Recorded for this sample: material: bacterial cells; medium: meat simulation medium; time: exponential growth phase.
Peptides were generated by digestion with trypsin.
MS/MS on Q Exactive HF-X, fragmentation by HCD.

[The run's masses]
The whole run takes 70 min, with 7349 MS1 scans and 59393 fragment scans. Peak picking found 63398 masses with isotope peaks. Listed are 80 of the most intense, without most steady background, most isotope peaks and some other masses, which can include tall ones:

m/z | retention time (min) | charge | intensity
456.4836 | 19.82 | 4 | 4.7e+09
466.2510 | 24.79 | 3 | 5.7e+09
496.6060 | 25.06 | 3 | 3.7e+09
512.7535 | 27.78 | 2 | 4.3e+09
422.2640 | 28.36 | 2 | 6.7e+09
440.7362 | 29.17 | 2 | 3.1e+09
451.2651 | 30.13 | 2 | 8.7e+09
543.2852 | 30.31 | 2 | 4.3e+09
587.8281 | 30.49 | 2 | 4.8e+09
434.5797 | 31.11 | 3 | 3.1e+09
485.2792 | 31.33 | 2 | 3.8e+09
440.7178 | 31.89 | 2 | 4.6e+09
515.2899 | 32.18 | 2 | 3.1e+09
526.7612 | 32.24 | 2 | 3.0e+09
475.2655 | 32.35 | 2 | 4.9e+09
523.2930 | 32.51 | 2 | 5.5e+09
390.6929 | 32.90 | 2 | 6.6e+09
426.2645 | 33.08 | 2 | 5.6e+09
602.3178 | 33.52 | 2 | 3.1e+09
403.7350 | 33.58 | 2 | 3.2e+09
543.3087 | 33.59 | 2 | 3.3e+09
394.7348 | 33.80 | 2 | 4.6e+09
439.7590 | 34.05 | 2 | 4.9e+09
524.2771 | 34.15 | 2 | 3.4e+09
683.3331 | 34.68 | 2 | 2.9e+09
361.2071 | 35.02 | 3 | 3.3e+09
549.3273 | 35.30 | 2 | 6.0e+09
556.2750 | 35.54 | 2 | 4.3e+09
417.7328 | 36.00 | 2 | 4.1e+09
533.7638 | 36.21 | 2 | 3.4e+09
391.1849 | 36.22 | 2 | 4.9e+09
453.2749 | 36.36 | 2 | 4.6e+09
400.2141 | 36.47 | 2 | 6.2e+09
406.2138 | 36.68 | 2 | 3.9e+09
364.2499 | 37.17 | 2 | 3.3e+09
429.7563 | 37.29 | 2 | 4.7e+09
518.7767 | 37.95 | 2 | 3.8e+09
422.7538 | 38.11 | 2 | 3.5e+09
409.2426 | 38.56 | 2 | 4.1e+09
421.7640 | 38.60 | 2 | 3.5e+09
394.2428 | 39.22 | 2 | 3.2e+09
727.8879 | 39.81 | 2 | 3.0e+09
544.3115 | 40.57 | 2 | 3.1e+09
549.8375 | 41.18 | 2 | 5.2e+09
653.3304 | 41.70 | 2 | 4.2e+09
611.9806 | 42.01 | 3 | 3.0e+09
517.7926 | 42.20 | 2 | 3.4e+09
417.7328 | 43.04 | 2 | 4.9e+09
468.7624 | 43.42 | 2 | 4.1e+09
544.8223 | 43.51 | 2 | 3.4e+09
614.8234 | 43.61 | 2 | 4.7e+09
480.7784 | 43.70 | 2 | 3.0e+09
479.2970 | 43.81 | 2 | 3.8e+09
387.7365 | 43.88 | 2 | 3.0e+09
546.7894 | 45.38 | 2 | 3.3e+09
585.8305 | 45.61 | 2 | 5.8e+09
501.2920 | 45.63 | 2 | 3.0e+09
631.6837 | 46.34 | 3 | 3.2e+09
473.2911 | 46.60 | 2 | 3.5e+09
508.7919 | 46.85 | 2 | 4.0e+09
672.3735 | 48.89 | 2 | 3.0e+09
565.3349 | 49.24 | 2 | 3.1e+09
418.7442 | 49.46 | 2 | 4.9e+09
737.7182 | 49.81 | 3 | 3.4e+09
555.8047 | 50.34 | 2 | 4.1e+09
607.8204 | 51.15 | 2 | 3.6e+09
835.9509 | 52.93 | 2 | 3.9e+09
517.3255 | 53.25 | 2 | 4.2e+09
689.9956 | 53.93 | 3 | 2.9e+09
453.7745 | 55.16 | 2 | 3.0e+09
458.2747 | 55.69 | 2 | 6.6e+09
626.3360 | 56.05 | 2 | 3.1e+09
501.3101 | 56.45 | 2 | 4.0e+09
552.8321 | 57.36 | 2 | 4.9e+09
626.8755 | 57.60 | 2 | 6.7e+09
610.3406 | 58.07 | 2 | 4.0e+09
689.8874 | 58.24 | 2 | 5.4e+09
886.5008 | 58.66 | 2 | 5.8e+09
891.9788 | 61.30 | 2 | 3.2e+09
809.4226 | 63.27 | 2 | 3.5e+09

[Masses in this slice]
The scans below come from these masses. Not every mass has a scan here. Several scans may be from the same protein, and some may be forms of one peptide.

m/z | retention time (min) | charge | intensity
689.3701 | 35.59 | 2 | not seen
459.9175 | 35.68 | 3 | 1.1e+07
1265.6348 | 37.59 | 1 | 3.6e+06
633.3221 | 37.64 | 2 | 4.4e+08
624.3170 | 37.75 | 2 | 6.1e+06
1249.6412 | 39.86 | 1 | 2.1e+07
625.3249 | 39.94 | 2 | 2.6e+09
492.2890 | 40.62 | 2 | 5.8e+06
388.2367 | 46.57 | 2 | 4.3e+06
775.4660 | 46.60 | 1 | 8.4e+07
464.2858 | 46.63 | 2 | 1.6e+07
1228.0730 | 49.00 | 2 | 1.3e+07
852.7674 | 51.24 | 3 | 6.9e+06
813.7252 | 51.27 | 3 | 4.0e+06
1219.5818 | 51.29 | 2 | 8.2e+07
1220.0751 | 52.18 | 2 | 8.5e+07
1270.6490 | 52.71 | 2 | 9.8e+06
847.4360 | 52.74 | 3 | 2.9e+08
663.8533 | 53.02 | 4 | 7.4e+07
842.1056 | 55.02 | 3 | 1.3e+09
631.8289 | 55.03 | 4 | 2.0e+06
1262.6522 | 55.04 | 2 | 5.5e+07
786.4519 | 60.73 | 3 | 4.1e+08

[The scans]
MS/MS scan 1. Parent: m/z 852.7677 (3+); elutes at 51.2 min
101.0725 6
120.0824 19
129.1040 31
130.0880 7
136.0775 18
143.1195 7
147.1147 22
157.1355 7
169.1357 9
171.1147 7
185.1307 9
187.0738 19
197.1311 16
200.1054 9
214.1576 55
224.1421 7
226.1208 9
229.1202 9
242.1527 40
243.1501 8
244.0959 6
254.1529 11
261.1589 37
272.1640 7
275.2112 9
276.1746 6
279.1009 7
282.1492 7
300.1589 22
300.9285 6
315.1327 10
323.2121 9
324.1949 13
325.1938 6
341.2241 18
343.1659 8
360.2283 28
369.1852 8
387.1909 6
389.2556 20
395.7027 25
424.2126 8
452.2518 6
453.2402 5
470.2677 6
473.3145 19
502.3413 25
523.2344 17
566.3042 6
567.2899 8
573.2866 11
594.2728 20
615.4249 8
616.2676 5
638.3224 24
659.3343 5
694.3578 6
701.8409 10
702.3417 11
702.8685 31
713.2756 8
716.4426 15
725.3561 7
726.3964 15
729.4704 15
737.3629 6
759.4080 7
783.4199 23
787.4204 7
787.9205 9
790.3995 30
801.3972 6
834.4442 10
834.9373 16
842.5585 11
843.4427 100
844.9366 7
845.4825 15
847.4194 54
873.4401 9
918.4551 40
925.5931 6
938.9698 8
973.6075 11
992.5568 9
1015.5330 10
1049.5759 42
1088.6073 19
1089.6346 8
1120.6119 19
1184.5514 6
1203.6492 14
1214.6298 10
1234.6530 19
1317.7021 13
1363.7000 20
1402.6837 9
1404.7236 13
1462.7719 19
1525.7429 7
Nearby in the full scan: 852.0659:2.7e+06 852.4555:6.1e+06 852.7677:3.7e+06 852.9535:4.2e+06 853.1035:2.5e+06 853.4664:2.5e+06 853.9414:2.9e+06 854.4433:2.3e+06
Plausible peptides:
* IADYVFKP(ox)NAEGFGIAGPVAGM(ox)SGR: 25%
Ion assignments:
- imm. F, 120.0824
- imm. Y, 136.0775
- a2, 157.1355
- b2, 185.1307
- int AGP, 226.1208
- int GIA, 242.1527
- int GPV, 254.1529
- a3, 272.1640
- b3-H2O, 282.1492
- b3, 300.1589
- int NAE, 315.1327
- y8-NH3++, 387.1909
- y8++, 395.7027
- y9++, 424.2126
- y5, 523.2344
- y6, 594.2728
- y14-NH3++, 638.3224
- y15-H2O++, 702.3417
- y8-CH4SO, 726.3964
- y9-CH4SO, 783.4199
- y8, 790.3995
- y9, 847.4194
- y10, 918.4551
- b14, 1525.7429

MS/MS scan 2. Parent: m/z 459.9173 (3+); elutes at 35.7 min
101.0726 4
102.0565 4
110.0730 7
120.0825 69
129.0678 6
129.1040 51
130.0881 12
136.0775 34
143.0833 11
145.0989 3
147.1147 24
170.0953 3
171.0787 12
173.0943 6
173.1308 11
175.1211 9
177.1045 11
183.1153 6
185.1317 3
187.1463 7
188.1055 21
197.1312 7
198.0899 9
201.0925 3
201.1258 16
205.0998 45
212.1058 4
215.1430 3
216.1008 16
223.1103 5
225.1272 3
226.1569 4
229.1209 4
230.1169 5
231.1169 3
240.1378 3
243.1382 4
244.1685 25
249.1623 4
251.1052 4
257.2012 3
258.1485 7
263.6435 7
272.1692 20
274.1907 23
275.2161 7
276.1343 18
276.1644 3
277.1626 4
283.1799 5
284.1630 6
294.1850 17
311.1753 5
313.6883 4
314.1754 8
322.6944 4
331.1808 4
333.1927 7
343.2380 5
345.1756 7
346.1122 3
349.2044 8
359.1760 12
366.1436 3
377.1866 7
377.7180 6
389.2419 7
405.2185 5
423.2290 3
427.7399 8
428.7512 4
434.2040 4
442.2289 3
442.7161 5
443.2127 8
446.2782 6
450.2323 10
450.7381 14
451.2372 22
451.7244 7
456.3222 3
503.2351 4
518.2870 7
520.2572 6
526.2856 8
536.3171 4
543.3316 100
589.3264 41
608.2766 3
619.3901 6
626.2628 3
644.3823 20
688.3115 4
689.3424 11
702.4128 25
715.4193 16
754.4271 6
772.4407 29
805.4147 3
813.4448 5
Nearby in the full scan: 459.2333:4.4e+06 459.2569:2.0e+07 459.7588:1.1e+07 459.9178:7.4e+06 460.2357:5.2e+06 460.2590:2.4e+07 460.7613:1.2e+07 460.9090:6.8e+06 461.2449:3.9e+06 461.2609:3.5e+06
Plausible peptides:
* KMQDQGAYLVPK: 90%
Ion assignments:
- imm. Q, 101.0726
- y1-H2O, 129.1040
- y1-NH3, 130.0881
- imm. Y, 136.0775
- y1, 147.1147
- y2-H2O, 226.1569
- y2, 244.1685
- y3, 343.2380
- y4, 456.3222
- b4, 503.2351
- y5, 619.3901
- b6, 688.3115

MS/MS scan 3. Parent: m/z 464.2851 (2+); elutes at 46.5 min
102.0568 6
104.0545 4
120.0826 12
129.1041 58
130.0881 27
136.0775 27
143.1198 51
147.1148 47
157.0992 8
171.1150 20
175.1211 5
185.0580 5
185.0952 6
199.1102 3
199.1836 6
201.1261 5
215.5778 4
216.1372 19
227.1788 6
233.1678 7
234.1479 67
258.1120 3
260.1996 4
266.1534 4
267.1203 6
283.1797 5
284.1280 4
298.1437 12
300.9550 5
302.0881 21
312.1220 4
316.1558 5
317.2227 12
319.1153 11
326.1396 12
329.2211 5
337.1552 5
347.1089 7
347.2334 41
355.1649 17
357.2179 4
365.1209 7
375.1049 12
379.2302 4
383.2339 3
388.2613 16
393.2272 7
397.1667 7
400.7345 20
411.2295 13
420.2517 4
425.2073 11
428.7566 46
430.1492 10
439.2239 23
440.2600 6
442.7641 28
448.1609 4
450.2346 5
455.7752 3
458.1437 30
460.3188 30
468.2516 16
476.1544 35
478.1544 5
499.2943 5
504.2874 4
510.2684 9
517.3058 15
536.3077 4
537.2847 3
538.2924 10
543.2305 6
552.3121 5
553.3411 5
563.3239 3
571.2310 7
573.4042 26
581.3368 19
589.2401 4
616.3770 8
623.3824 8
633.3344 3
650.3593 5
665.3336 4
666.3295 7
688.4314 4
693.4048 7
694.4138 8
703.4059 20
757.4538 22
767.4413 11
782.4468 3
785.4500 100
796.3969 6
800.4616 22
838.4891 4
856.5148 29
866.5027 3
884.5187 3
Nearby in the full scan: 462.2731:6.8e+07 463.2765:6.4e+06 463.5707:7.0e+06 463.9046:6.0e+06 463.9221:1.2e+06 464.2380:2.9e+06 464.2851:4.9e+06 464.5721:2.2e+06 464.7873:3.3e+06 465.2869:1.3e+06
Plausible peptides:
* AVS(-h2o)DLLLSK: 85%
* AVSD(-h2o)LLLSK: 5%
These differ only in where the modification sits.
Ion assignments, assuming the first:
- y1-H2O, 129.1041
- y1-NH3, 130.0881
- a2, 143.1198
- y1, 147.1148
- b2, 171.1150
- y2-H2O, 216.1372
- y2, 234.1479
- int VS(-h2o)D, 284.1280
- int S(-h2o)DL, 298.1437
- y3-H2O, 329.2211
- b4-H2O, 337.1552
- y3, 347.2334
- b4, 355.1649
- y7++, 379.2302
- int S(-h2o)DLL, 411.2295
- y8-NH3++, 420.2517
- prec-NH3++, 455.7752
- y4, 460.3188
- b5, 468.2516
- a6, 553.3411
- b6-H2O, 563.3239
- y5, 573.4042
- b6, 581.3368
- y6, 688.4314
- y7, 757.4538

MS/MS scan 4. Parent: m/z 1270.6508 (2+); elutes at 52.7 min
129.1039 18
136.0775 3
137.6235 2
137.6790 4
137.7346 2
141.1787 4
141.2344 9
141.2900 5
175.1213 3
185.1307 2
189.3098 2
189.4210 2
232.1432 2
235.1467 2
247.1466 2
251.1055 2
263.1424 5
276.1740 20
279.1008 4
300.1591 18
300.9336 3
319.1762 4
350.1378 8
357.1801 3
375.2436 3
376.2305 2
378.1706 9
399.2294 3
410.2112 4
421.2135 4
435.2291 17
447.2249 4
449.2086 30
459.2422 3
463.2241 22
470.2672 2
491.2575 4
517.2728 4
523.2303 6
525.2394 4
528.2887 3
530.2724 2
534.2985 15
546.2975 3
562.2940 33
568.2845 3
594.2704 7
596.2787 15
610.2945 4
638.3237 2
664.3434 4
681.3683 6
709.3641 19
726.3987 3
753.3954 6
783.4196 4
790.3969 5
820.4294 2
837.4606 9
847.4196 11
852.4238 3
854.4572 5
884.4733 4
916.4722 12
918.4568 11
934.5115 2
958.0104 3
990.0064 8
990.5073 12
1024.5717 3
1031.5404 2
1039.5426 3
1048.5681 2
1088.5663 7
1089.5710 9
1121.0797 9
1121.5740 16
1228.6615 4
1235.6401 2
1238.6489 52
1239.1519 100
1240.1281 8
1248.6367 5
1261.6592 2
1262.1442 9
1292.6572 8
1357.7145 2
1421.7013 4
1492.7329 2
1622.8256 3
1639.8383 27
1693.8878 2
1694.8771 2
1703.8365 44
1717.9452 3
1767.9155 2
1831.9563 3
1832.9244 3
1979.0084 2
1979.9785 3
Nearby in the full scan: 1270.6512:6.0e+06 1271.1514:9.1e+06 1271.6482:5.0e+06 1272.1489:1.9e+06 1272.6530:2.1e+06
Plausible peptides:
* IADYVFKPNAEGFGIAGPVAGM(ox)SGR: 99%
Ion assignments:
- imm. Y, 136.0775
- y1, 175.1213
- b2, 185.1307
- y2, 232.1432
- b3, 300.1591
- y3, 319.1762
- int ADY, 350.1378
- int VFK, 375.2436
- int DYV, 378.1706
- int YVF, 410.2112
- a4, 435.2291
- int ADYV, 449.2086
- b4, 463.2241
- y5, 523.2303
- int DYVF, 525.2394
- y6-CH4SO, 530.2724
- a5, 534.2985
- b5, 562.2940
- y6, 594.2704
- y14-NH3++, 638.3237
- a6, 681.3683
- b6, 709.3641
- y8-CH4SO, 726.3987
- y9-CH4SO, 783.4196
- y8, 790.3969
- b7-NH3, 820.4294
- b7, 837.4606
- y9, 847.4196
- y18++, 852.4238
- y10-CH4SO, 854.4572
- y19-CH4SO++, 884.4733
- y19++, 916.4722
- y10, 918.4568
- b8, 934.5115
- y20-CH4SO++, 958.0104
- y20++, 990.0064
- y20++ iso1, 990.5073
- y12-CH4SO, 1024.5717
- y11, 1031.5404
- y21++, 1039.5426
- b9, 1048.5681
- y12, 1088.5663
- y12 iso1, 1089.5710
- y22++, 1121.0797
- y22++ iso1, 1121.5740
- y14-CH4SO, 1228.6615
- y13, 1235.6401
- prec-CH4SO++, 1238.6489
- prec-CH4SO++ iso1, 1239.1519
- b11, 1248.6367
- prec-NH3++, 1262.1442
- y14, 1292.6572
- y15, 1421.7013
- y16, 1492.7329
- y18-CH4SO, 1639.8383
- b16, 1693.8878
- b16 iso1, 1694.8771
- y18, 1703.8365
- y20, 1979.0084

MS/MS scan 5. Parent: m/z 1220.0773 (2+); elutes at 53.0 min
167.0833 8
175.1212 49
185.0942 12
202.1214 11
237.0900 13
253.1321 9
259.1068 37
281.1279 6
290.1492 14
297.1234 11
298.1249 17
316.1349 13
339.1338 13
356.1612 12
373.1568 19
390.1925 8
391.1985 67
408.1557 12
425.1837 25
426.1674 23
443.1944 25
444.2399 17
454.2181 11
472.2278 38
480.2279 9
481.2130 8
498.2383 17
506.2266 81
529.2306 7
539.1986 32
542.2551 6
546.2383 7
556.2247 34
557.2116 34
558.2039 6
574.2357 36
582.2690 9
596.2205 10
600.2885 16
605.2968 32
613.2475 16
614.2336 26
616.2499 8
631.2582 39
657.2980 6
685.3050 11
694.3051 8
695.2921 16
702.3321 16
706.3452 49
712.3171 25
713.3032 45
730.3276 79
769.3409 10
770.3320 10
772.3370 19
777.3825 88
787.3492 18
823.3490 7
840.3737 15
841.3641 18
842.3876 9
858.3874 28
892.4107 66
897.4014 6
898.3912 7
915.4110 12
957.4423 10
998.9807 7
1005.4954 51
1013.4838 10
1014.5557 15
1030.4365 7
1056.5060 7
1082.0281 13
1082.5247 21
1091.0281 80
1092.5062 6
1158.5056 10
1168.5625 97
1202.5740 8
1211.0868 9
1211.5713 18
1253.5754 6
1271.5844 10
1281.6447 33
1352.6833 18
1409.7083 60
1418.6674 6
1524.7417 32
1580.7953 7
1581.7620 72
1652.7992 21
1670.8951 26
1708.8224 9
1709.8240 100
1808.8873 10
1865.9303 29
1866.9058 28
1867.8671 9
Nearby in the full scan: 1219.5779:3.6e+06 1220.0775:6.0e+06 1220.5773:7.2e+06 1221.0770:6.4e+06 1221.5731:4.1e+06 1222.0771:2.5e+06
Plausible peptides:
* SGNPSMGVGAGN(deam)GAIYLDATVDTDR: 99%
Ion assignments:
- int PS-H2O, 167.0833
- y1, 175.1212
- int PS, 185.0942
- b3, 259.1068
- y2, 290.1492
- int PSM-H2O, 298.1249
- int PSM, 316.1349
- b4-NH3, 339.1338
- b4, 356.1612
- int PSMG, 373.1568
- y3, 391.1985
- b5-H2O, 425.1837
- b5-NH3, 426.1674
- b5, 443.1944
- int PSMGV, 472.2278
- y4, 506.2266
- a6, 546.2383
- b6-H2O, 556.2247
- b6-NH3, 557.2116
- b6, 574.2357
- y5, 605.2968
- b7-H2O, 613.2475
- b7-NH3, 614.2336
- b7, 631.2582
- a8, 702.3321
- y6, 706.3452
- b8-H2O, 712.3171
- b8-NH3, 713.3032
- b8, 730.3276
- b9-H2O, 769.3409
- y7, 777.3825
- b9, 787.3492
- b10-H2O, 840.3737
- b10-NH3, 841.3641
- b10, 858.3874
- y8, 892.4107
- b11-H2O, 897.4014
- b11-NH3, 898.3912
- b11, 915.4110
- y20++, 998.9807
- y9, 1005.4954
- b12, 1030.4365
- y22-H2O++, 1082.0281
- y22-H2O++ iso1, 1082.5247
- y22++, 1091.0281
- b14, 1158.5056
- y10, 1168.5625
- b15-H2O, 1253.5754
- b15, 1271.5844
- y11, 1281.6447
- y12, 1352.6833
- y13, 1409.7083
- y14, 1524.7417
- y15, 1581.7620
- y16, 1652.7992
- y17, 1709.8240
- y18, 1808.8873

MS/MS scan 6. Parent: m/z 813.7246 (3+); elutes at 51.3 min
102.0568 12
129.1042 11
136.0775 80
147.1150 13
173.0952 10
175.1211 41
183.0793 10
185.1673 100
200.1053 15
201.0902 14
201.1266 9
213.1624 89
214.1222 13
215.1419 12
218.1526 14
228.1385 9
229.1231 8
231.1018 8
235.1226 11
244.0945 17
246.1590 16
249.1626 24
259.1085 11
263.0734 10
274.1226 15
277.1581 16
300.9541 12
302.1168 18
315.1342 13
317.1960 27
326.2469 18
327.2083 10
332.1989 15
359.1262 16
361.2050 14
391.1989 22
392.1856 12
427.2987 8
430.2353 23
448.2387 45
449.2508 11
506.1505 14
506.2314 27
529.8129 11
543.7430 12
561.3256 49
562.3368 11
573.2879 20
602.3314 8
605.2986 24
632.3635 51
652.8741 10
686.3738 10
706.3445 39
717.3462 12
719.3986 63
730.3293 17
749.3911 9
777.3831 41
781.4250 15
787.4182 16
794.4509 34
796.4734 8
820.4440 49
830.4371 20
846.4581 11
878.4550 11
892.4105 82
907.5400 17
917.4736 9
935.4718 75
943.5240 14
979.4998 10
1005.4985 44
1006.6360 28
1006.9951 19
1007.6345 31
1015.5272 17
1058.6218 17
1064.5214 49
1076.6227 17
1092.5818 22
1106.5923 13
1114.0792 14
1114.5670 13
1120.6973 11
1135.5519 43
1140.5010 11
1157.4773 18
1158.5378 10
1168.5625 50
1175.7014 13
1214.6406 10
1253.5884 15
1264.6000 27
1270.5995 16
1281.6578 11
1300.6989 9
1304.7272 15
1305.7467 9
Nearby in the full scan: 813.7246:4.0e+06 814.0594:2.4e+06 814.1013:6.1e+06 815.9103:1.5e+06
Plausible peptides:
* SGNPSMGVGAGNGAIYLDATVDTDR picked at isotope +1: 90%
Ion assignments:
- imm. Y, 136.0775
- y1, 175.1211
- int GVG, 214.1222
- int VGA, 228.1385
- b3, 259.1085
- y3, 391.1989
- int YLD, 392.1856
- y4, 506.2314
- y5, 605.2986
- y6, 706.3445
- b8, 730.3293
- y7, 777.3831
- y8, 892.4105
- y9, 1005.4985
- y10, 1168.5625
- b15, 1270.5995
- y11, 1281.6578

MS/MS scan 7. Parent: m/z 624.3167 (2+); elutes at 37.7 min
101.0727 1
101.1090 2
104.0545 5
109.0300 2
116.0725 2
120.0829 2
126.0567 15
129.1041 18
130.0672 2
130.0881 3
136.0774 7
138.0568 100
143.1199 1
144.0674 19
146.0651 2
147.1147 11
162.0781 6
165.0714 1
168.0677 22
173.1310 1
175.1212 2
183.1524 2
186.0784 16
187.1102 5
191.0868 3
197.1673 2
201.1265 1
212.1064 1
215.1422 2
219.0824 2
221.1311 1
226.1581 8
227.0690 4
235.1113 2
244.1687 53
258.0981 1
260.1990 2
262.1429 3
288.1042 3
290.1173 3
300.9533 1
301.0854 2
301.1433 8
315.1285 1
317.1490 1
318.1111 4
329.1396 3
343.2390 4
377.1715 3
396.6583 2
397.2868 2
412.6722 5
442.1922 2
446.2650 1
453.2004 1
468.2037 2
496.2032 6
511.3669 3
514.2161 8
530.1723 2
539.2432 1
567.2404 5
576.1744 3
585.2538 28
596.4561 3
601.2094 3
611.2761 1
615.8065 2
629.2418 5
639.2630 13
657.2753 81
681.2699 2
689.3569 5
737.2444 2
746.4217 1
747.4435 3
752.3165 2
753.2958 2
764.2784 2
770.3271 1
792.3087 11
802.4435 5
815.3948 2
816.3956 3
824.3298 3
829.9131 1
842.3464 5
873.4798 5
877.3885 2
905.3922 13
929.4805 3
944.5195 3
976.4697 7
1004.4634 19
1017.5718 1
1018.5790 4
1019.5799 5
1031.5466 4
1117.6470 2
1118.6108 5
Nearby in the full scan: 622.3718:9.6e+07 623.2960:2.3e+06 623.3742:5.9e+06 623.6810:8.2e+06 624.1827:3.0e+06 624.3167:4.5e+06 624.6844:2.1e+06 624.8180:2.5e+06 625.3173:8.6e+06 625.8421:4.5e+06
Compared with scan 2, this peptide measures about 130.11 Da lighter. Recurring here: scan 2's y1, y2 and y3.
Plausible peptides:
* M(ox)QD(-h2o)QGAYLVPK: 85%
Ion assignments:
- imm. Q, 101.0727
- imm. K, 101.1090
- imm. M, 104.0545
- y1-H2O, 129.1041
- y1-NH3, 130.0881
- imm. Y, 136.0774
- y1, 147.1147
- b2-CH4SO, 212.1064
- y2-H2O, 226.1581
- y2, 244.1687
- y3, 343.2390
- prec-NH3++, 615.8065
- b6, 629.2418
- y7, 747.4435
- b7, 792.3087
- b8, 905.3922
- a9, 976.4697
- b9, 1004.4634

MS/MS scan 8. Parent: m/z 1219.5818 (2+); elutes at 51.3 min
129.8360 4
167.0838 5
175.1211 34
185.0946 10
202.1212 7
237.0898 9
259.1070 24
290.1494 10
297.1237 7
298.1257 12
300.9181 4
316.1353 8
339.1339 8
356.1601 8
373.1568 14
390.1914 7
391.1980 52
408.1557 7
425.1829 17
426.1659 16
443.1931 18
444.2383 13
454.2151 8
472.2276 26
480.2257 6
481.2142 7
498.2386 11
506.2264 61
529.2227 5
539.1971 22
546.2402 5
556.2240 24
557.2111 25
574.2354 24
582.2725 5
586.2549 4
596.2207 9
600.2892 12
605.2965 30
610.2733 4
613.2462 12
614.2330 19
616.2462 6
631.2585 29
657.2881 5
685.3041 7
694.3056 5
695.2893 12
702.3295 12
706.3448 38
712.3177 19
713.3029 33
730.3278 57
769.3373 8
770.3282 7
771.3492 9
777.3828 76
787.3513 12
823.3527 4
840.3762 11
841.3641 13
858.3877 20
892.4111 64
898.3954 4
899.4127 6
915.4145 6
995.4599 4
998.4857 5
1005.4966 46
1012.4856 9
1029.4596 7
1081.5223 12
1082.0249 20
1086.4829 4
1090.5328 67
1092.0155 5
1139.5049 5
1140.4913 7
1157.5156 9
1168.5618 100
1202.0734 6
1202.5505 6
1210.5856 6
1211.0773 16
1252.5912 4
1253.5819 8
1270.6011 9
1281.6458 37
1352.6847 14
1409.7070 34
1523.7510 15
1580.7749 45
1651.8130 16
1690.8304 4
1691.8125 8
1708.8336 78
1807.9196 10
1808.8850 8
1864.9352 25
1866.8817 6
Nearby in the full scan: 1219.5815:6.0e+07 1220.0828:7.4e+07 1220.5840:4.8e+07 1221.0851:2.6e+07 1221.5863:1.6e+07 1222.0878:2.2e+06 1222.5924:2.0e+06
Compared with scan 5, the neutral mass is about 0.99 Da lighter. Shared peaks include that scan's y6, y7, y8, y9, y10, y11, y12 and y13. Moved by the same mass: that scan's b12 to 1029.4596, b14 to 1157.5156, b15 to 1270.6011, y14 to 1523.7510, y15 to 1580.7749.
Plausible peptides:
* SGNPSMGVGAGNGAIYLDATVDTDR: 99%
Ion assignments:
- int PS-H2O, 167.0838
- y1, 175.1211
- int PS, 185.0946
- b3, 259.1070
- y2, 290.1494
- int PSM-H2O, 298.1257
- int PSM, 316.1353
- b4-NH3, 339.1339
- b4, 356.1601
- int PSMG, 373.1568
- y3, 391.1980
- b5-H2O, 425.1829
- b5-NH3, 426.1659
- b5, 443.1931
- int PSMGV, 472.2276
- y4, 506.2264
- a6, 546.2402
- b6-H2O, 556.2240
- b6-NH3, 557.2111
- b6, 574.2354
- y5, 605.2965
- b7-H2O, 613.2462
- b7-NH3, 614.2330
- b7, 631.2585
- a8, 702.3295
- y6, 706.3448
- b8-H2O, 712.3177
- b8-NH3, 713.3029
- b8, 730.3278
- b9-H2O, 769.3373
- b9-NH3, 770.3282
- y7, 777.3828
- b9, 787.3513
- b10-H2O, 840.3762
- b10-NH3, 841.3641
- b10, 858.3877
- y8, 892.4111
- b11, 915.4145
- y20++, 998.4857
- y9, 1005.4966
- b12, 1029.4596
- y22-H2O++, 1081.5223
- y22-NH3++, 1082.0249
- b13, 1086.4829
- y22++, 1090.5328
- b14-H2O, 1139.5049
- b14-NH3, 1140.4913
- b14, 1157.5156
- y10, 1168.5618
- prec-H2O++, 1210.5856
- prec-NH3++, 1211.0773
- b15-H2O, 1252.5912
- b15-NH3, 1253.5819
- b15, 1270.6011
- y11, 1281.6458
- y12, 1352.6847
- y13, 1409.7070
- y14, 1523.7510
- y15, 1580.7749
- y16, 1651.8130
- y17-H2O, 1690.8304
- y17-NH3, 1691.8125
- y17, 1708.8336
- y18, 1807.9196
- y19, 1864.9352

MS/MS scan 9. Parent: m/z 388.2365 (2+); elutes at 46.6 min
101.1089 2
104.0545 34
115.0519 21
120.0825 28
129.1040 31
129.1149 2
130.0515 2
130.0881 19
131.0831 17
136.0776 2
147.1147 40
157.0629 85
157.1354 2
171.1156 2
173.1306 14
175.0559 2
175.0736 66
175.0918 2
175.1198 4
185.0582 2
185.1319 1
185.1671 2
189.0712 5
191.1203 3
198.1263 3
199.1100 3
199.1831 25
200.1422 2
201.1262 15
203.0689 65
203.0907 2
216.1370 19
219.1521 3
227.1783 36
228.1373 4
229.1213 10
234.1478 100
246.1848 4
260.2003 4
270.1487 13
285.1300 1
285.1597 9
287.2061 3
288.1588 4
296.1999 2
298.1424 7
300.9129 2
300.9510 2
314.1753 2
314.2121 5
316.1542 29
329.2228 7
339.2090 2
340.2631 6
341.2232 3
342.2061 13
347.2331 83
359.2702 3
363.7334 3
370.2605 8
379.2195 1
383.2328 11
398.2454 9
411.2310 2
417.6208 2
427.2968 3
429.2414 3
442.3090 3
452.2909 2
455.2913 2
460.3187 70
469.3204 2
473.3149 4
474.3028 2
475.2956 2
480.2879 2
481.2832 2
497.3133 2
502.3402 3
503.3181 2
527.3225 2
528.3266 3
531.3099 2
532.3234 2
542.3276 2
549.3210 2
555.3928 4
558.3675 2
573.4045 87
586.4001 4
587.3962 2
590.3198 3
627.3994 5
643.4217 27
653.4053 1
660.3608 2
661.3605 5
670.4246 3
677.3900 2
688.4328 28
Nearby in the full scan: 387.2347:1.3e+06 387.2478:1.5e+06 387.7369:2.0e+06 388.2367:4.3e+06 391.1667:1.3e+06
Against scan 3, this peptide measures about 152.10 Da lighter. The peaks in common include scan 3's y1, y2, y3, y4, y5 and y6. Moved by the same mass: that scan's b4 to 203.0689 (b2 here), b5 to 316.1542 (b3 here), b6 to 429.2414 (b4 here).
Plausible peptides:
* SDLLLSK: 99%
Ion assignments:
- imm. K, 101.1089
- y1-H2O, 129.1040
- y1-NH3, 130.0881
- y1, 147.1147
- int LS-CO, 173.1306
- a2, 175.0736
- b2-H2O, 185.0582
- int LL-CO, 199.1831
- int LS, 201.1262
- b2, 203.0689
- y2-H2O, 216.1370
- int LL, 227.1783
- int DL, 229.1213
- y2, 234.1478
- y5++, 287.2061
- a3, 288.1588
- int LLS-H2O, 296.1999
- b3-H2O, 298.1424
- int LLS, 314.2121
- b3, 316.1542
- y3-H2O, 329.2228
- int LLL, 340.2631
- int DLL, 342.2061
- y3, 347.2331
- b4-H2O, 411.2310
- int LLLS, 427.2968
- b4, 429.2414
- y4-H2O, 442.3090
- int DLLL, 455.2913
- y4, 460.3187
- b5, 542.3276
- y5-H2O, 555.3928
- y5, 573.4045
- y6-H2O, 670.4246
- y6, 688.4328

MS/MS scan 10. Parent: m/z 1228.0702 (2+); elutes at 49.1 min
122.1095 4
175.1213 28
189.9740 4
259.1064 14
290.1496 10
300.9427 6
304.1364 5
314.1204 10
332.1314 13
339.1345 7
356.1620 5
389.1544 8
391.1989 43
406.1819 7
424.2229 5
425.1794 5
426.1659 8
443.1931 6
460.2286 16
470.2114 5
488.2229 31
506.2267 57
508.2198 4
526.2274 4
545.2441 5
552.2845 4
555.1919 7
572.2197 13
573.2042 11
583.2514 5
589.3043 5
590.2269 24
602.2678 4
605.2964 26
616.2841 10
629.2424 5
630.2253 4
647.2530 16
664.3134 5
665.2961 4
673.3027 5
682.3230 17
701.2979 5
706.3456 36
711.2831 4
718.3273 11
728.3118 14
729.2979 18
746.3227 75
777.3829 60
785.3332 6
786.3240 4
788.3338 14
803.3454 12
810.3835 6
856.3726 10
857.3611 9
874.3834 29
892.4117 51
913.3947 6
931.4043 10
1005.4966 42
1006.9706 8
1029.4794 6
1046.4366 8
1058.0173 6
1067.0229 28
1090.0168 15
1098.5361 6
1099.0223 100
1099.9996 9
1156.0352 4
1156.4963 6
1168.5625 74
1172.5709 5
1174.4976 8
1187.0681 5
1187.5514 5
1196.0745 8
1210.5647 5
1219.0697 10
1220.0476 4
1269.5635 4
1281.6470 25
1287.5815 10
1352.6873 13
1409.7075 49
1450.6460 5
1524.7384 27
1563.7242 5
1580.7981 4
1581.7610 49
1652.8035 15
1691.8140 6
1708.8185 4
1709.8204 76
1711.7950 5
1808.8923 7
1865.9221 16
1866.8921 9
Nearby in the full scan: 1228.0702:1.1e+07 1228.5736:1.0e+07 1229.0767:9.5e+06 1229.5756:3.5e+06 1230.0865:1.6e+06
Compared with scan 5, this peptide measures about 15.99 Da heavier. Recurring here: scan 5's y11, y12, y13, y14, y15, y16, y17 and y18. Moved by the same mass: scan 5's b6 to 590.2269, b7 to 647.2530, b8 to 746.3227, b9 to 803.3454, b10 to 874.3834.
Plausible peptides:
* SGNPSM(ox)GVGAGN(deam)GAIYLDATVDTDR: 99%
Ion assignments:
- y1, 175.1213
- b3, 259.1064
- y2, 290.1496
- int M(ox)GV, 304.1364
- int PSM(ox)-H2O, 314.1204
- int PSM(ox), 332.1314
- b4-NH3, 339.1345
- b4, 356.1620
- int PSM(ox)G, 389.1544
- y3, 391.1989
- b5-H2O, 425.1794
- b5-NH3, 426.1659
- b5, 443.1931
- int PSM(ox)GV, 488.2229
- y4, 506.2267
- int PSM(ox)GVG, 545.2441
- b6-H2O, 572.2197
- b6-NH3, 573.2042
- b7-CH4SO, 583.2514
- b6, 590.2269
- y5, 605.2964
- b7-H2O, 629.2424
- b7-NH3, 630.2253
- b7, 647.2530
- b8-CH4SO, 682.3230
- y6, 706.3456
- a8, 718.3273
- b8-H2O, 728.3118
- b8-NH3, 729.2979
- b8, 746.3227
- y7, 777.3829
- b9-H2O, 785.3332
- b9-NH3, 786.3240
- b9, 803.3454
- b10-CH4SO, 810.3835
- b10-H2O, 856.3726
- b10-NH3, 857.3611
- b10, 874.3834
- y8, 892.4117
- b11-H2O, 913.3947
- b11, 931.4043
- y9, 1005.4966
- y20++, 1006.9706
- b12, 1046.4366
- y22-CH4SO++, 1067.0229
- y22-H2O++, 1090.0168
- y22++, 1099.0223
- y23++, 1156.0352
- y10, 1168.5625
- b14, 1174.4976
- prec-CH4SO++, 1196.0745
- prec-H2O++, 1219.0697
- b15-H2O, 1269.5635
- y11, 1281.6470
- b15, 1287.5815
- y12, 1352.6873
- y13, 1409.7075
- b16, 1450.6460
- y14, 1524.7384
- b17, 1563.7242
- y15, 1581.7610
- y16, 1652.8035
- y17-H2O, 1691.8140
- y17, 1709.8204
- y18, 1808.8923
- y19, 1865.9221

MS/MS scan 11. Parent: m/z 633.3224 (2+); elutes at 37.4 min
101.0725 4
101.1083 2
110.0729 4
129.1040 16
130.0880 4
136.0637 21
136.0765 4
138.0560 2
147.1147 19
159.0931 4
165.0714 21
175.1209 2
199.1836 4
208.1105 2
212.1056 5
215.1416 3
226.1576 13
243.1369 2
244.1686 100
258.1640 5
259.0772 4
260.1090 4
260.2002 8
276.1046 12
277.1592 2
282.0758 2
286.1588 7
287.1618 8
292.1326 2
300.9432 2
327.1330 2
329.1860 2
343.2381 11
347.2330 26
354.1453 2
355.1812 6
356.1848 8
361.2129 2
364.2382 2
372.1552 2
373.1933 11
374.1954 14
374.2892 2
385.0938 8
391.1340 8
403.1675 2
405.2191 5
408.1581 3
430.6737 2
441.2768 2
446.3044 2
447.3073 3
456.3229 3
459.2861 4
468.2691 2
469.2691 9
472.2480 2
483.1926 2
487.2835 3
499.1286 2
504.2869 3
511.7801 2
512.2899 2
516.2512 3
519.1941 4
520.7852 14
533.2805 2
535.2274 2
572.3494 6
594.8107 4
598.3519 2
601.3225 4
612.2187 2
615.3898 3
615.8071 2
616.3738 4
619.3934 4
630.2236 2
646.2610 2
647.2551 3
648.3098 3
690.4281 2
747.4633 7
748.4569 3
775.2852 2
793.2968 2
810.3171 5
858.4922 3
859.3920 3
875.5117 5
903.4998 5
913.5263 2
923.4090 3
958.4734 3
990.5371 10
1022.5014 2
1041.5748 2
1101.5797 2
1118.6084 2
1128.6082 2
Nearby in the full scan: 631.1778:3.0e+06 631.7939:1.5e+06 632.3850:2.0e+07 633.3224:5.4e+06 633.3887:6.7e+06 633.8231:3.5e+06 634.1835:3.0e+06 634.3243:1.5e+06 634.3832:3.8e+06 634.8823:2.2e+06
Against scan 7, this peptide measures about 18.01 Da heavier. The peaks in common include scan 7's y1, y2 and y3. Shifted by that mass: that scan's b6 to 647.2551, b7 to 810.3171, b8 to 923.4090.
Plausible peptides:
* M(ox)QDQGAYLVPK: 99%
Ion assignments:
- imm. Q, 101.0725
- imm. K, 101.1083
- y1-H2O, 129.1040
- y1-NH3, 130.0880
- imm. Y, 136.0765
- y1, 147.1147
- b2-CH4SO, 212.1056
- y2-H2O, 226.1576
- y2, 244.1686
- b2-NH3, 259.0772
- b2, 276.1046
- int GAY, 292.1326
- b3-CH4SO, 327.1330
- y3, 343.2381
- int QDQ, 372.1552
- b3, 391.1340
- int GAYL, 405.2191
- y4, 456.3229
- b4, 519.1941
- prec-CH4SO++, 601.3225
- y5, 619.3934
- b6-NH3, 630.2236
- b6, 647.2551
- y6, 690.4281
- b7-NH3, 793.2968
- b7, 810.3171
- y8-NH3, 858.4922
- y8, 875.5117
- b8, 923.4090
- b9-CH4SO, 958.4734
- y9, 990.5371
- y10-NH3, 1101.5797
- y10, 1118.6084

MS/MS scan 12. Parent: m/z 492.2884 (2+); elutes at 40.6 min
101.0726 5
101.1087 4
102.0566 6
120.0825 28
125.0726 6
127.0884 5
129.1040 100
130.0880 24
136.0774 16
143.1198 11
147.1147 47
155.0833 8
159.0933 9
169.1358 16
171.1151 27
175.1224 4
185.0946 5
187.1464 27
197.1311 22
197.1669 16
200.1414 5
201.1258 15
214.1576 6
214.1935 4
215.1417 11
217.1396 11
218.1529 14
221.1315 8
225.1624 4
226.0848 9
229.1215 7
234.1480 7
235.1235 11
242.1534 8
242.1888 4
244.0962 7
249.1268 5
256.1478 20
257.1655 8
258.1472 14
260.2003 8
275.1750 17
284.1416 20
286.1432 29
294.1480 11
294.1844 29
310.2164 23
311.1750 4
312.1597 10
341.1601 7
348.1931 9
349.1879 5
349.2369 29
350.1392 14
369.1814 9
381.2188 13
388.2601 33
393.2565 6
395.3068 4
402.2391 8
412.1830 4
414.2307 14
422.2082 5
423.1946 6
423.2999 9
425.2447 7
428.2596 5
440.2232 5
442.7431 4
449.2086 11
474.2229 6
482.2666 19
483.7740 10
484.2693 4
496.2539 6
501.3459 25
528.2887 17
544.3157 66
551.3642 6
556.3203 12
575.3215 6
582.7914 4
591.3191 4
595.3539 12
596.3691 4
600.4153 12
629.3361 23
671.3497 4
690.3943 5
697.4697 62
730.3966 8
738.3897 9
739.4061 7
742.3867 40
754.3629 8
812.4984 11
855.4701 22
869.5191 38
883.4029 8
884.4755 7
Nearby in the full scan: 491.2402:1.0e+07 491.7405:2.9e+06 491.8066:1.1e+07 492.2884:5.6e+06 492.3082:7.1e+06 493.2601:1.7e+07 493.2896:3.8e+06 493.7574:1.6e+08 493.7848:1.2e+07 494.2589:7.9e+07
Plausible peptides:
* KIADYVFK: 99%
Ion assignments:
- a1, 101.1087
- imm. F, 120.0825
- y1-H2O, 129.1040
- y1-NH3, 130.0880
- imm. Y, 136.0774
- y1, 147.1147
- a2, 214.1935
- b2-NH3, 225.1624
- b2, 242.1888
- y2, 294.1844
- y3, 393.2565
- b4, 428.2596
- prec-NH3++, 483.7740
- y4, 556.3203
- b5, 591.3191
- y5, 671.3497
- b6, 690.3943
- y6, 742.3867
- y7, 855.4701

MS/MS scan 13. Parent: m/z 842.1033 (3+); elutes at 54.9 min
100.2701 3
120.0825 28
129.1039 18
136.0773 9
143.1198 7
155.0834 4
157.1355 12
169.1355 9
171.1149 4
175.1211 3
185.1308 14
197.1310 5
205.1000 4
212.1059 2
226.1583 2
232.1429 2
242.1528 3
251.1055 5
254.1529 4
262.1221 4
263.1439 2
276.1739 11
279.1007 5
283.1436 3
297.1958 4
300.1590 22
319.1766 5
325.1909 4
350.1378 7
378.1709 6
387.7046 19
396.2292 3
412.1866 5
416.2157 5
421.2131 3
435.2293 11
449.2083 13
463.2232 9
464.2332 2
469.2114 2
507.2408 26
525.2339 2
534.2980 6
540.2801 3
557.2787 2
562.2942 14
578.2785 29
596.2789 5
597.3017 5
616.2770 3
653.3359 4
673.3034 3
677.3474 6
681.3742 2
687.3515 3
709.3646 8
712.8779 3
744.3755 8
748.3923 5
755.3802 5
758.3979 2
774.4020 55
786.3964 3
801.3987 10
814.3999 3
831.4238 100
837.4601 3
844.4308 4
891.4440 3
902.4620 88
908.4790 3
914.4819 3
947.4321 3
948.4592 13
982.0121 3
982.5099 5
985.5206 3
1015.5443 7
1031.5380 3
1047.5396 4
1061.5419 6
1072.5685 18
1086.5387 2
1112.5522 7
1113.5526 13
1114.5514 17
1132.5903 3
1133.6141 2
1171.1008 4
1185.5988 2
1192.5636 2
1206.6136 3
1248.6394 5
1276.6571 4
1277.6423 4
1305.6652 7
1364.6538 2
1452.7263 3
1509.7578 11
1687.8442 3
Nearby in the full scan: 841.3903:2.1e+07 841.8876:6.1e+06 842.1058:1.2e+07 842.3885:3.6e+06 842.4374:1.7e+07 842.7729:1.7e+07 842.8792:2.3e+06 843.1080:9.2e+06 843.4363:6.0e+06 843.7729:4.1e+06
Against scan 4, this peptide measures about 16.00 Da lighter. Shared peaks include scan 4's b4, b5, b6, b7, b11, y1, y2 and y3. Moved by the same mass: that scan's y5 to 507.2408, y6 to 578.2785, y8 to 774.4020, y9 to 831.4238, y10 to 902.4620.
Plausible peptides:
* IADYVFKPNAEGFGIAGPVAGMSGR: 99%
Ion assignments:
- imm. F, 120.0825
- imm. Y, 136.0773
- int GI-CO, 143.1198
- int GP, 155.0834
- a2, 157.1355
- int PV-CO, 169.1355
- int GI, 171.1149
- y1, 175.1211
- b2, 185.1308
- int PV, 197.1310
- int GF, 205.1000
- int PN, 212.1059
- int KP, 226.1583
- y2, 232.1429
- int GIA, 242.1528
- int DY-CO, 251.1055
- int GPV, 254.1529
- int GFG, 262.1221
- int YV, 263.1439
- int FK, 276.1739
- int DY, 279.1007
- int PNA, 283.1436
- b3, 300.1590
- y3, 319.1766
- int AGPV, 325.1909
- int ADY, 350.1378
- int DYV, 378.1709
- y8++, 387.7046
- int PNAE, 412.1866
- y9++, 416.2157
- a4, 435.2293
- int ADYV, 449.2083
- b4, 463.2232
- int PNAEG, 469.2114
- y5, 507.2408
- a5, 534.2980
- b5, 562.2942
- y6, 578.2785
- int PNAEGF, 616.2770
- b12++, 653.3359
- y7, 677.3474
- b6, 709.3646
- b14++, 755.3802
- y8, 774.4020
- y9-NH3, 814.3999
- y9, 831.4238
- b7, 837.4601
- y18++, 844.4308
- y10, 902.4620
- y19++, 908.4790
- y20++, 982.0121
- y20++ iso1, 982.5099
- y11, 1015.5443
- y21++, 1031.5380
- y12, 1072.5685
- b11, 1248.6394
- y14, 1276.6571
- b12, 1305.6652
- b13, 1452.7263
- b14, 1509.7578
- y18, 1687.8442

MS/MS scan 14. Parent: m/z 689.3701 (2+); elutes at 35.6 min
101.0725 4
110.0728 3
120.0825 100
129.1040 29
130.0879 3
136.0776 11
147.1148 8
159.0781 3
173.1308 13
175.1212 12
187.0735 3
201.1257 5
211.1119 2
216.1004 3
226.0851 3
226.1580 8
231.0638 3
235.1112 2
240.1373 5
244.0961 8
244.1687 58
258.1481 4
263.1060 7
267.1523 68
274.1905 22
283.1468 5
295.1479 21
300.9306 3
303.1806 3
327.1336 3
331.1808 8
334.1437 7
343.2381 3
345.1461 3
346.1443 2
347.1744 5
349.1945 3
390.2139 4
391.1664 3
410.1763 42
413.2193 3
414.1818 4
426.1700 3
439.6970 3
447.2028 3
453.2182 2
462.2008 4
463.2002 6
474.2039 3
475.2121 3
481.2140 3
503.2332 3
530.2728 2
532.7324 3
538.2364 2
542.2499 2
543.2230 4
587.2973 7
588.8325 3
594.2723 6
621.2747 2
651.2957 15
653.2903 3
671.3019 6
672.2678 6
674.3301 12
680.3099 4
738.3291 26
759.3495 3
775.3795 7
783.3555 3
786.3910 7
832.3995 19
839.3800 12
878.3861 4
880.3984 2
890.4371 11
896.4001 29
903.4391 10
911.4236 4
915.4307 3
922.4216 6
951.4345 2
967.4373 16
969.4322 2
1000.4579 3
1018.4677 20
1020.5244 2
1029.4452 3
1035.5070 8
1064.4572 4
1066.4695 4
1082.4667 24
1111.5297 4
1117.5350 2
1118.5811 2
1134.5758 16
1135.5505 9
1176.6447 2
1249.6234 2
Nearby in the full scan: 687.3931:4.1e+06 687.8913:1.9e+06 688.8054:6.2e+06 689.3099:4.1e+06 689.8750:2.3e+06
The same neutral mass as scan 2, in a different charge state and at about the same time. Shared peaks include scan 2's b4, y1, y2 and y3.
Plausible peptides:
* KMQDQGAYLVPK: 99%
Ion assignments:
- imm. Q, 101.0725
- y1-H2O, 129.1040
- y1-NH3, 130.0879
- imm. Y, 136.0776
- y1, 147.1148
- y2-H2O, 226.1580
- y2, 244.1687
- y3, 343.2381
- b4, 503.2332
- b7, 759.3495
- b8, 922.4216
- b9, 1035.5070
- b10, 1134.5758

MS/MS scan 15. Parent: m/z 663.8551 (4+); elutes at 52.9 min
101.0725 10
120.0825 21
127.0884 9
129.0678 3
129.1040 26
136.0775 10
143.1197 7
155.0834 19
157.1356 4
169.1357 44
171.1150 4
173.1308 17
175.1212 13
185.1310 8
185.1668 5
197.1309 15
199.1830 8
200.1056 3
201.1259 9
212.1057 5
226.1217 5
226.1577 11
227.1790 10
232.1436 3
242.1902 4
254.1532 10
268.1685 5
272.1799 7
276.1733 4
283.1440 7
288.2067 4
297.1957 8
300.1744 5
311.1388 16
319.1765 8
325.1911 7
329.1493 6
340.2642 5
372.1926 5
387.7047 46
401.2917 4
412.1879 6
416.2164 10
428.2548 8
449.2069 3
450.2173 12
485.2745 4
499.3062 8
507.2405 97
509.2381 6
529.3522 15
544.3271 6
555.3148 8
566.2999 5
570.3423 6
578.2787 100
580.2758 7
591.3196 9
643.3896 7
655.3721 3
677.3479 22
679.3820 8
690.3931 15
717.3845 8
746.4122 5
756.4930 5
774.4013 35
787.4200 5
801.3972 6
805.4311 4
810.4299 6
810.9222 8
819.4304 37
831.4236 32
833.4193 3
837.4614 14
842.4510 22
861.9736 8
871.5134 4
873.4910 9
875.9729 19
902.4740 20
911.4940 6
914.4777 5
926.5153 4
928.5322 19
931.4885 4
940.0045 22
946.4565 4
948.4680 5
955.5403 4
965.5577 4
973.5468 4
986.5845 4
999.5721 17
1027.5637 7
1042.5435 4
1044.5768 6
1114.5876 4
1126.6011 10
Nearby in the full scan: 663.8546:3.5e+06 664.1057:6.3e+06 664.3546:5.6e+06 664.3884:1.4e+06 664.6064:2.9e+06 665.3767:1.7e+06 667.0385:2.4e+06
Relative to scan 13, this peptide measures about 128.10 Da heavier. The peaks in common include that scan's y3, y5, y6, y7, y8, y8++, y9 and y9++. Moved by the same mass: scan 13's b3 to 428.2548 (b4 here), b4 to 591.3196 (b5 here), b5 to 690.3931 (b6 here), b6 to 837.4614 (b7 here), b7 to 965.5577 (b8 here).
Plausible peptides:
* KIADYVFKPNAEGFGIAGPVAGMSGR: 99%
Ion assignments:
- int AG-CO, 101.0725
- imm. F, 120.0825
- int GP-CO, 127.0884
- int AG, 129.0678
- imm. Y, 136.0775
- int GI-CO, 143.1197
- int GP, 155.0834
- int IA-CO, 157.1356
- int PV-CO, 169.1357
- int GI, 171.1150
- y1, 175.1212
- int IA, 185.1310
- int PV, 197.1309
- int PN, 212.1057
- int AGP, 226.1217
- int KP, 226.1577
- y2, 232.1436
- b2, 242.1902
- int GPV, 254.1532
- int PVA, 268.1685
- int FK, 276.1733
- int PNA, 283.1440
- y3, 319.1765
- int AGPV, 325.1911
- y8++, 387.7047
- int PNAE, 412.1879
- y9++, 416.2164
- b4, 428.2548
- int ADYV, 449.2069
- y4, 450.2173
- y5, 507.2405
- y6, 578.2787
- b5, 591.3196
- y7, 677.3479
- b6, 690.3931
- b13++, 717.3845
- y8, 774.4013
- b15-H2O++, 810.4299
- b15-NH3++, 810.9222
- b15++, 819.4304
- y9, 831.4236
- b7, 837.4614
- b16++, 875.9729
- b17++, 911.4940
- b18-NH3++, 931.4885
- b18++, 940.0045
- b8, 965.5577
Likely interfering peptide: SLGNIYIEYVR (2+), giving b2 201.1259, b4 372.1926, b5 485.2745, y4 566.2999, y5 679.3820, y6 842.4510, y7 955.5403, y9 1126.6011

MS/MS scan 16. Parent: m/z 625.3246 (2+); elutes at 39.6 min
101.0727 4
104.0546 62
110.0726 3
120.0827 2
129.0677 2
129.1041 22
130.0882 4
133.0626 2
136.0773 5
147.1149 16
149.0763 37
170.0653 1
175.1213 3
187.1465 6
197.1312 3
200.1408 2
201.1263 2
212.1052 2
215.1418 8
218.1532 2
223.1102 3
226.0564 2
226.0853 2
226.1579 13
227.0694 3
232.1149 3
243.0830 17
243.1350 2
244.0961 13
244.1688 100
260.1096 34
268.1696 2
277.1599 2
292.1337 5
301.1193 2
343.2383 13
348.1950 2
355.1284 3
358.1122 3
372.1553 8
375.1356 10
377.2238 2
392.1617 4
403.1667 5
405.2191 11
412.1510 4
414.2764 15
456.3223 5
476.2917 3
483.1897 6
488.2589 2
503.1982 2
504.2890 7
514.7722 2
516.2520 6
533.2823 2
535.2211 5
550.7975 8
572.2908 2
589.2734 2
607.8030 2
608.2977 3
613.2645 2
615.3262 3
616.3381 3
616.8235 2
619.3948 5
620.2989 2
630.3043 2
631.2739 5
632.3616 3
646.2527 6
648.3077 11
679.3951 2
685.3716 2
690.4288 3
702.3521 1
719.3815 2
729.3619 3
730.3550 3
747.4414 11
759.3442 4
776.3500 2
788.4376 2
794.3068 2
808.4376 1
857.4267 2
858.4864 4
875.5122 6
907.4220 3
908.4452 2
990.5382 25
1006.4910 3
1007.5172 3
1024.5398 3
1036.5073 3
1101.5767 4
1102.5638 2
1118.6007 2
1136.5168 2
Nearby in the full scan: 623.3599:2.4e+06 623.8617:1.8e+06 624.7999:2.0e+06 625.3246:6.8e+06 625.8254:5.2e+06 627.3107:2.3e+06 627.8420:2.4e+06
Compared with scan 11, the neutral mass is about 16.00 Da lighter. The peaks in common include that scan's y2, y3, y4, y5, y6, y8, y9 and y10. Moved by the same mass: that scan's b2 to 260.1096, b3 to 375.1356, b4 to 503.1982, b8 to 907.4220.
Plausible peptides:
* MQDQGAYLVPK: 99%
Ion assignments:
- imm. Q, 101.0727
- imm. M, 104.0546
- int GA, 129.0677
- y1-H2O, 129.1041
- y1-NH3, 130.0882
- imm. Y, 136.0773
- y1, 147.1149
- int VP, 197.1312
- y2-H2O, 226.1579
- a2, 232.1149
- b2-NH3, 243.0830
- int QD, 244.0961
- y2, 244.1688
- b2, 260.1096
- int YL, 277.1599
- int GAY, 292.1337
- int DQG, 301.1193
- y3, 343.2383
- int AYL, 348.1950
- b3-NH3, 358.1122
- int QDQ, 372.1553
- b3, 375.1356
- int GAYL, 405.2191
- y4, 456.3223
- b4, 503.1982
- y10-H2O++, 550.7975
- y5, 619.3948
- y6, 690.4288
- y7, 747.4414
- y8-NH3, 858.4864
- y8, 875.5122
- b8, 907.4220
- y9, 990.5382
- b9, 1006.4910
- y10-NH3, 1101.5767
- y10, 1118.6007

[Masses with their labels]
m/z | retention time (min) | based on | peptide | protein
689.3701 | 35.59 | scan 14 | KMQDQGAYLVPK | adhE
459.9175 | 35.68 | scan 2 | KMQDQGAYLVPK | adhE
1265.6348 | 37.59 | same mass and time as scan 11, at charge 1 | M(ox)QDQGAYLVPK | adhE
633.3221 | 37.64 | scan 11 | M(ox)QDQGAYLVPK | adhE
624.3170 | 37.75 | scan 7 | M(ox)QD(-h2o)QGAYLVPK | adhE
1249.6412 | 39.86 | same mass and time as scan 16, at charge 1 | MQDQGAYLVPK | adhE
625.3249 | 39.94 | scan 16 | MQDQGAYLVPK | adhE
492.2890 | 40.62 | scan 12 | KIADYVFK | adhE
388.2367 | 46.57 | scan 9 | SDLLLSK | adhE
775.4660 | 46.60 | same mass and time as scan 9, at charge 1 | SDLLLSK | adhE
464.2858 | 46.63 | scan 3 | AVS(-h2o)DLLLSK (site uncertain) | adhE
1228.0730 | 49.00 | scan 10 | SGNPSM(ox)GVGAGN(deam)GAIYLDATVDTDR | adhE
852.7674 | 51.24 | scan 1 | IADYVFKP(ox)NAEGFGIAGPVAGM(ox)SGR (only a guess) | adhE, if the peptide is right
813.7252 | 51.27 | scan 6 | SGNPSMGVGAGNGAIYLDATVDTDR picked at isotope +1 | adhE
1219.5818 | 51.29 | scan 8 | SGNPSMGVGAGNGAIYLDATVDTDR | adhE
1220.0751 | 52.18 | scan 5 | SGNPSMGVGAGN(deam)GAIYLDATVDTDR | adhE
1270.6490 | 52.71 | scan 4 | IADYVFKPNAEGFGIAGPVAGM(ox)SGR | adhE
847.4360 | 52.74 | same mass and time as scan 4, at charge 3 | IADYVFKPNAEGFGIAGPVAGM(ox)SGR | adhE
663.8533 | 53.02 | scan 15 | KIADYVFKPNAEGFGIAGPVAGMSGR | adhE
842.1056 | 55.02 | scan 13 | IADYVFKPNAEGFGIAGPVAGMSGR | adhE
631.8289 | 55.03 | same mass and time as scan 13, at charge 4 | IADYVFKPNAEGFGIAGPVAGMSGR | adhE
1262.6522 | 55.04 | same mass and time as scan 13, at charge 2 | IADYVFKPNAEGFGIAGPVAGMSGR | adhE
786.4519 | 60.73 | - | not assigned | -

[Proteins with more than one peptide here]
- Scans 2, 3, 4, 5, 6, 7, 8, 9, 10, 11, 12, 13, 14, 15 and 16: 8 peptides of Aldehyde-alcohol dehydrogenase (adhE, A0A9Q3SXY5). These scans cover residues 226-259, 286-297 and 302-327 of its 900 residues. Scan 1 may belong here too.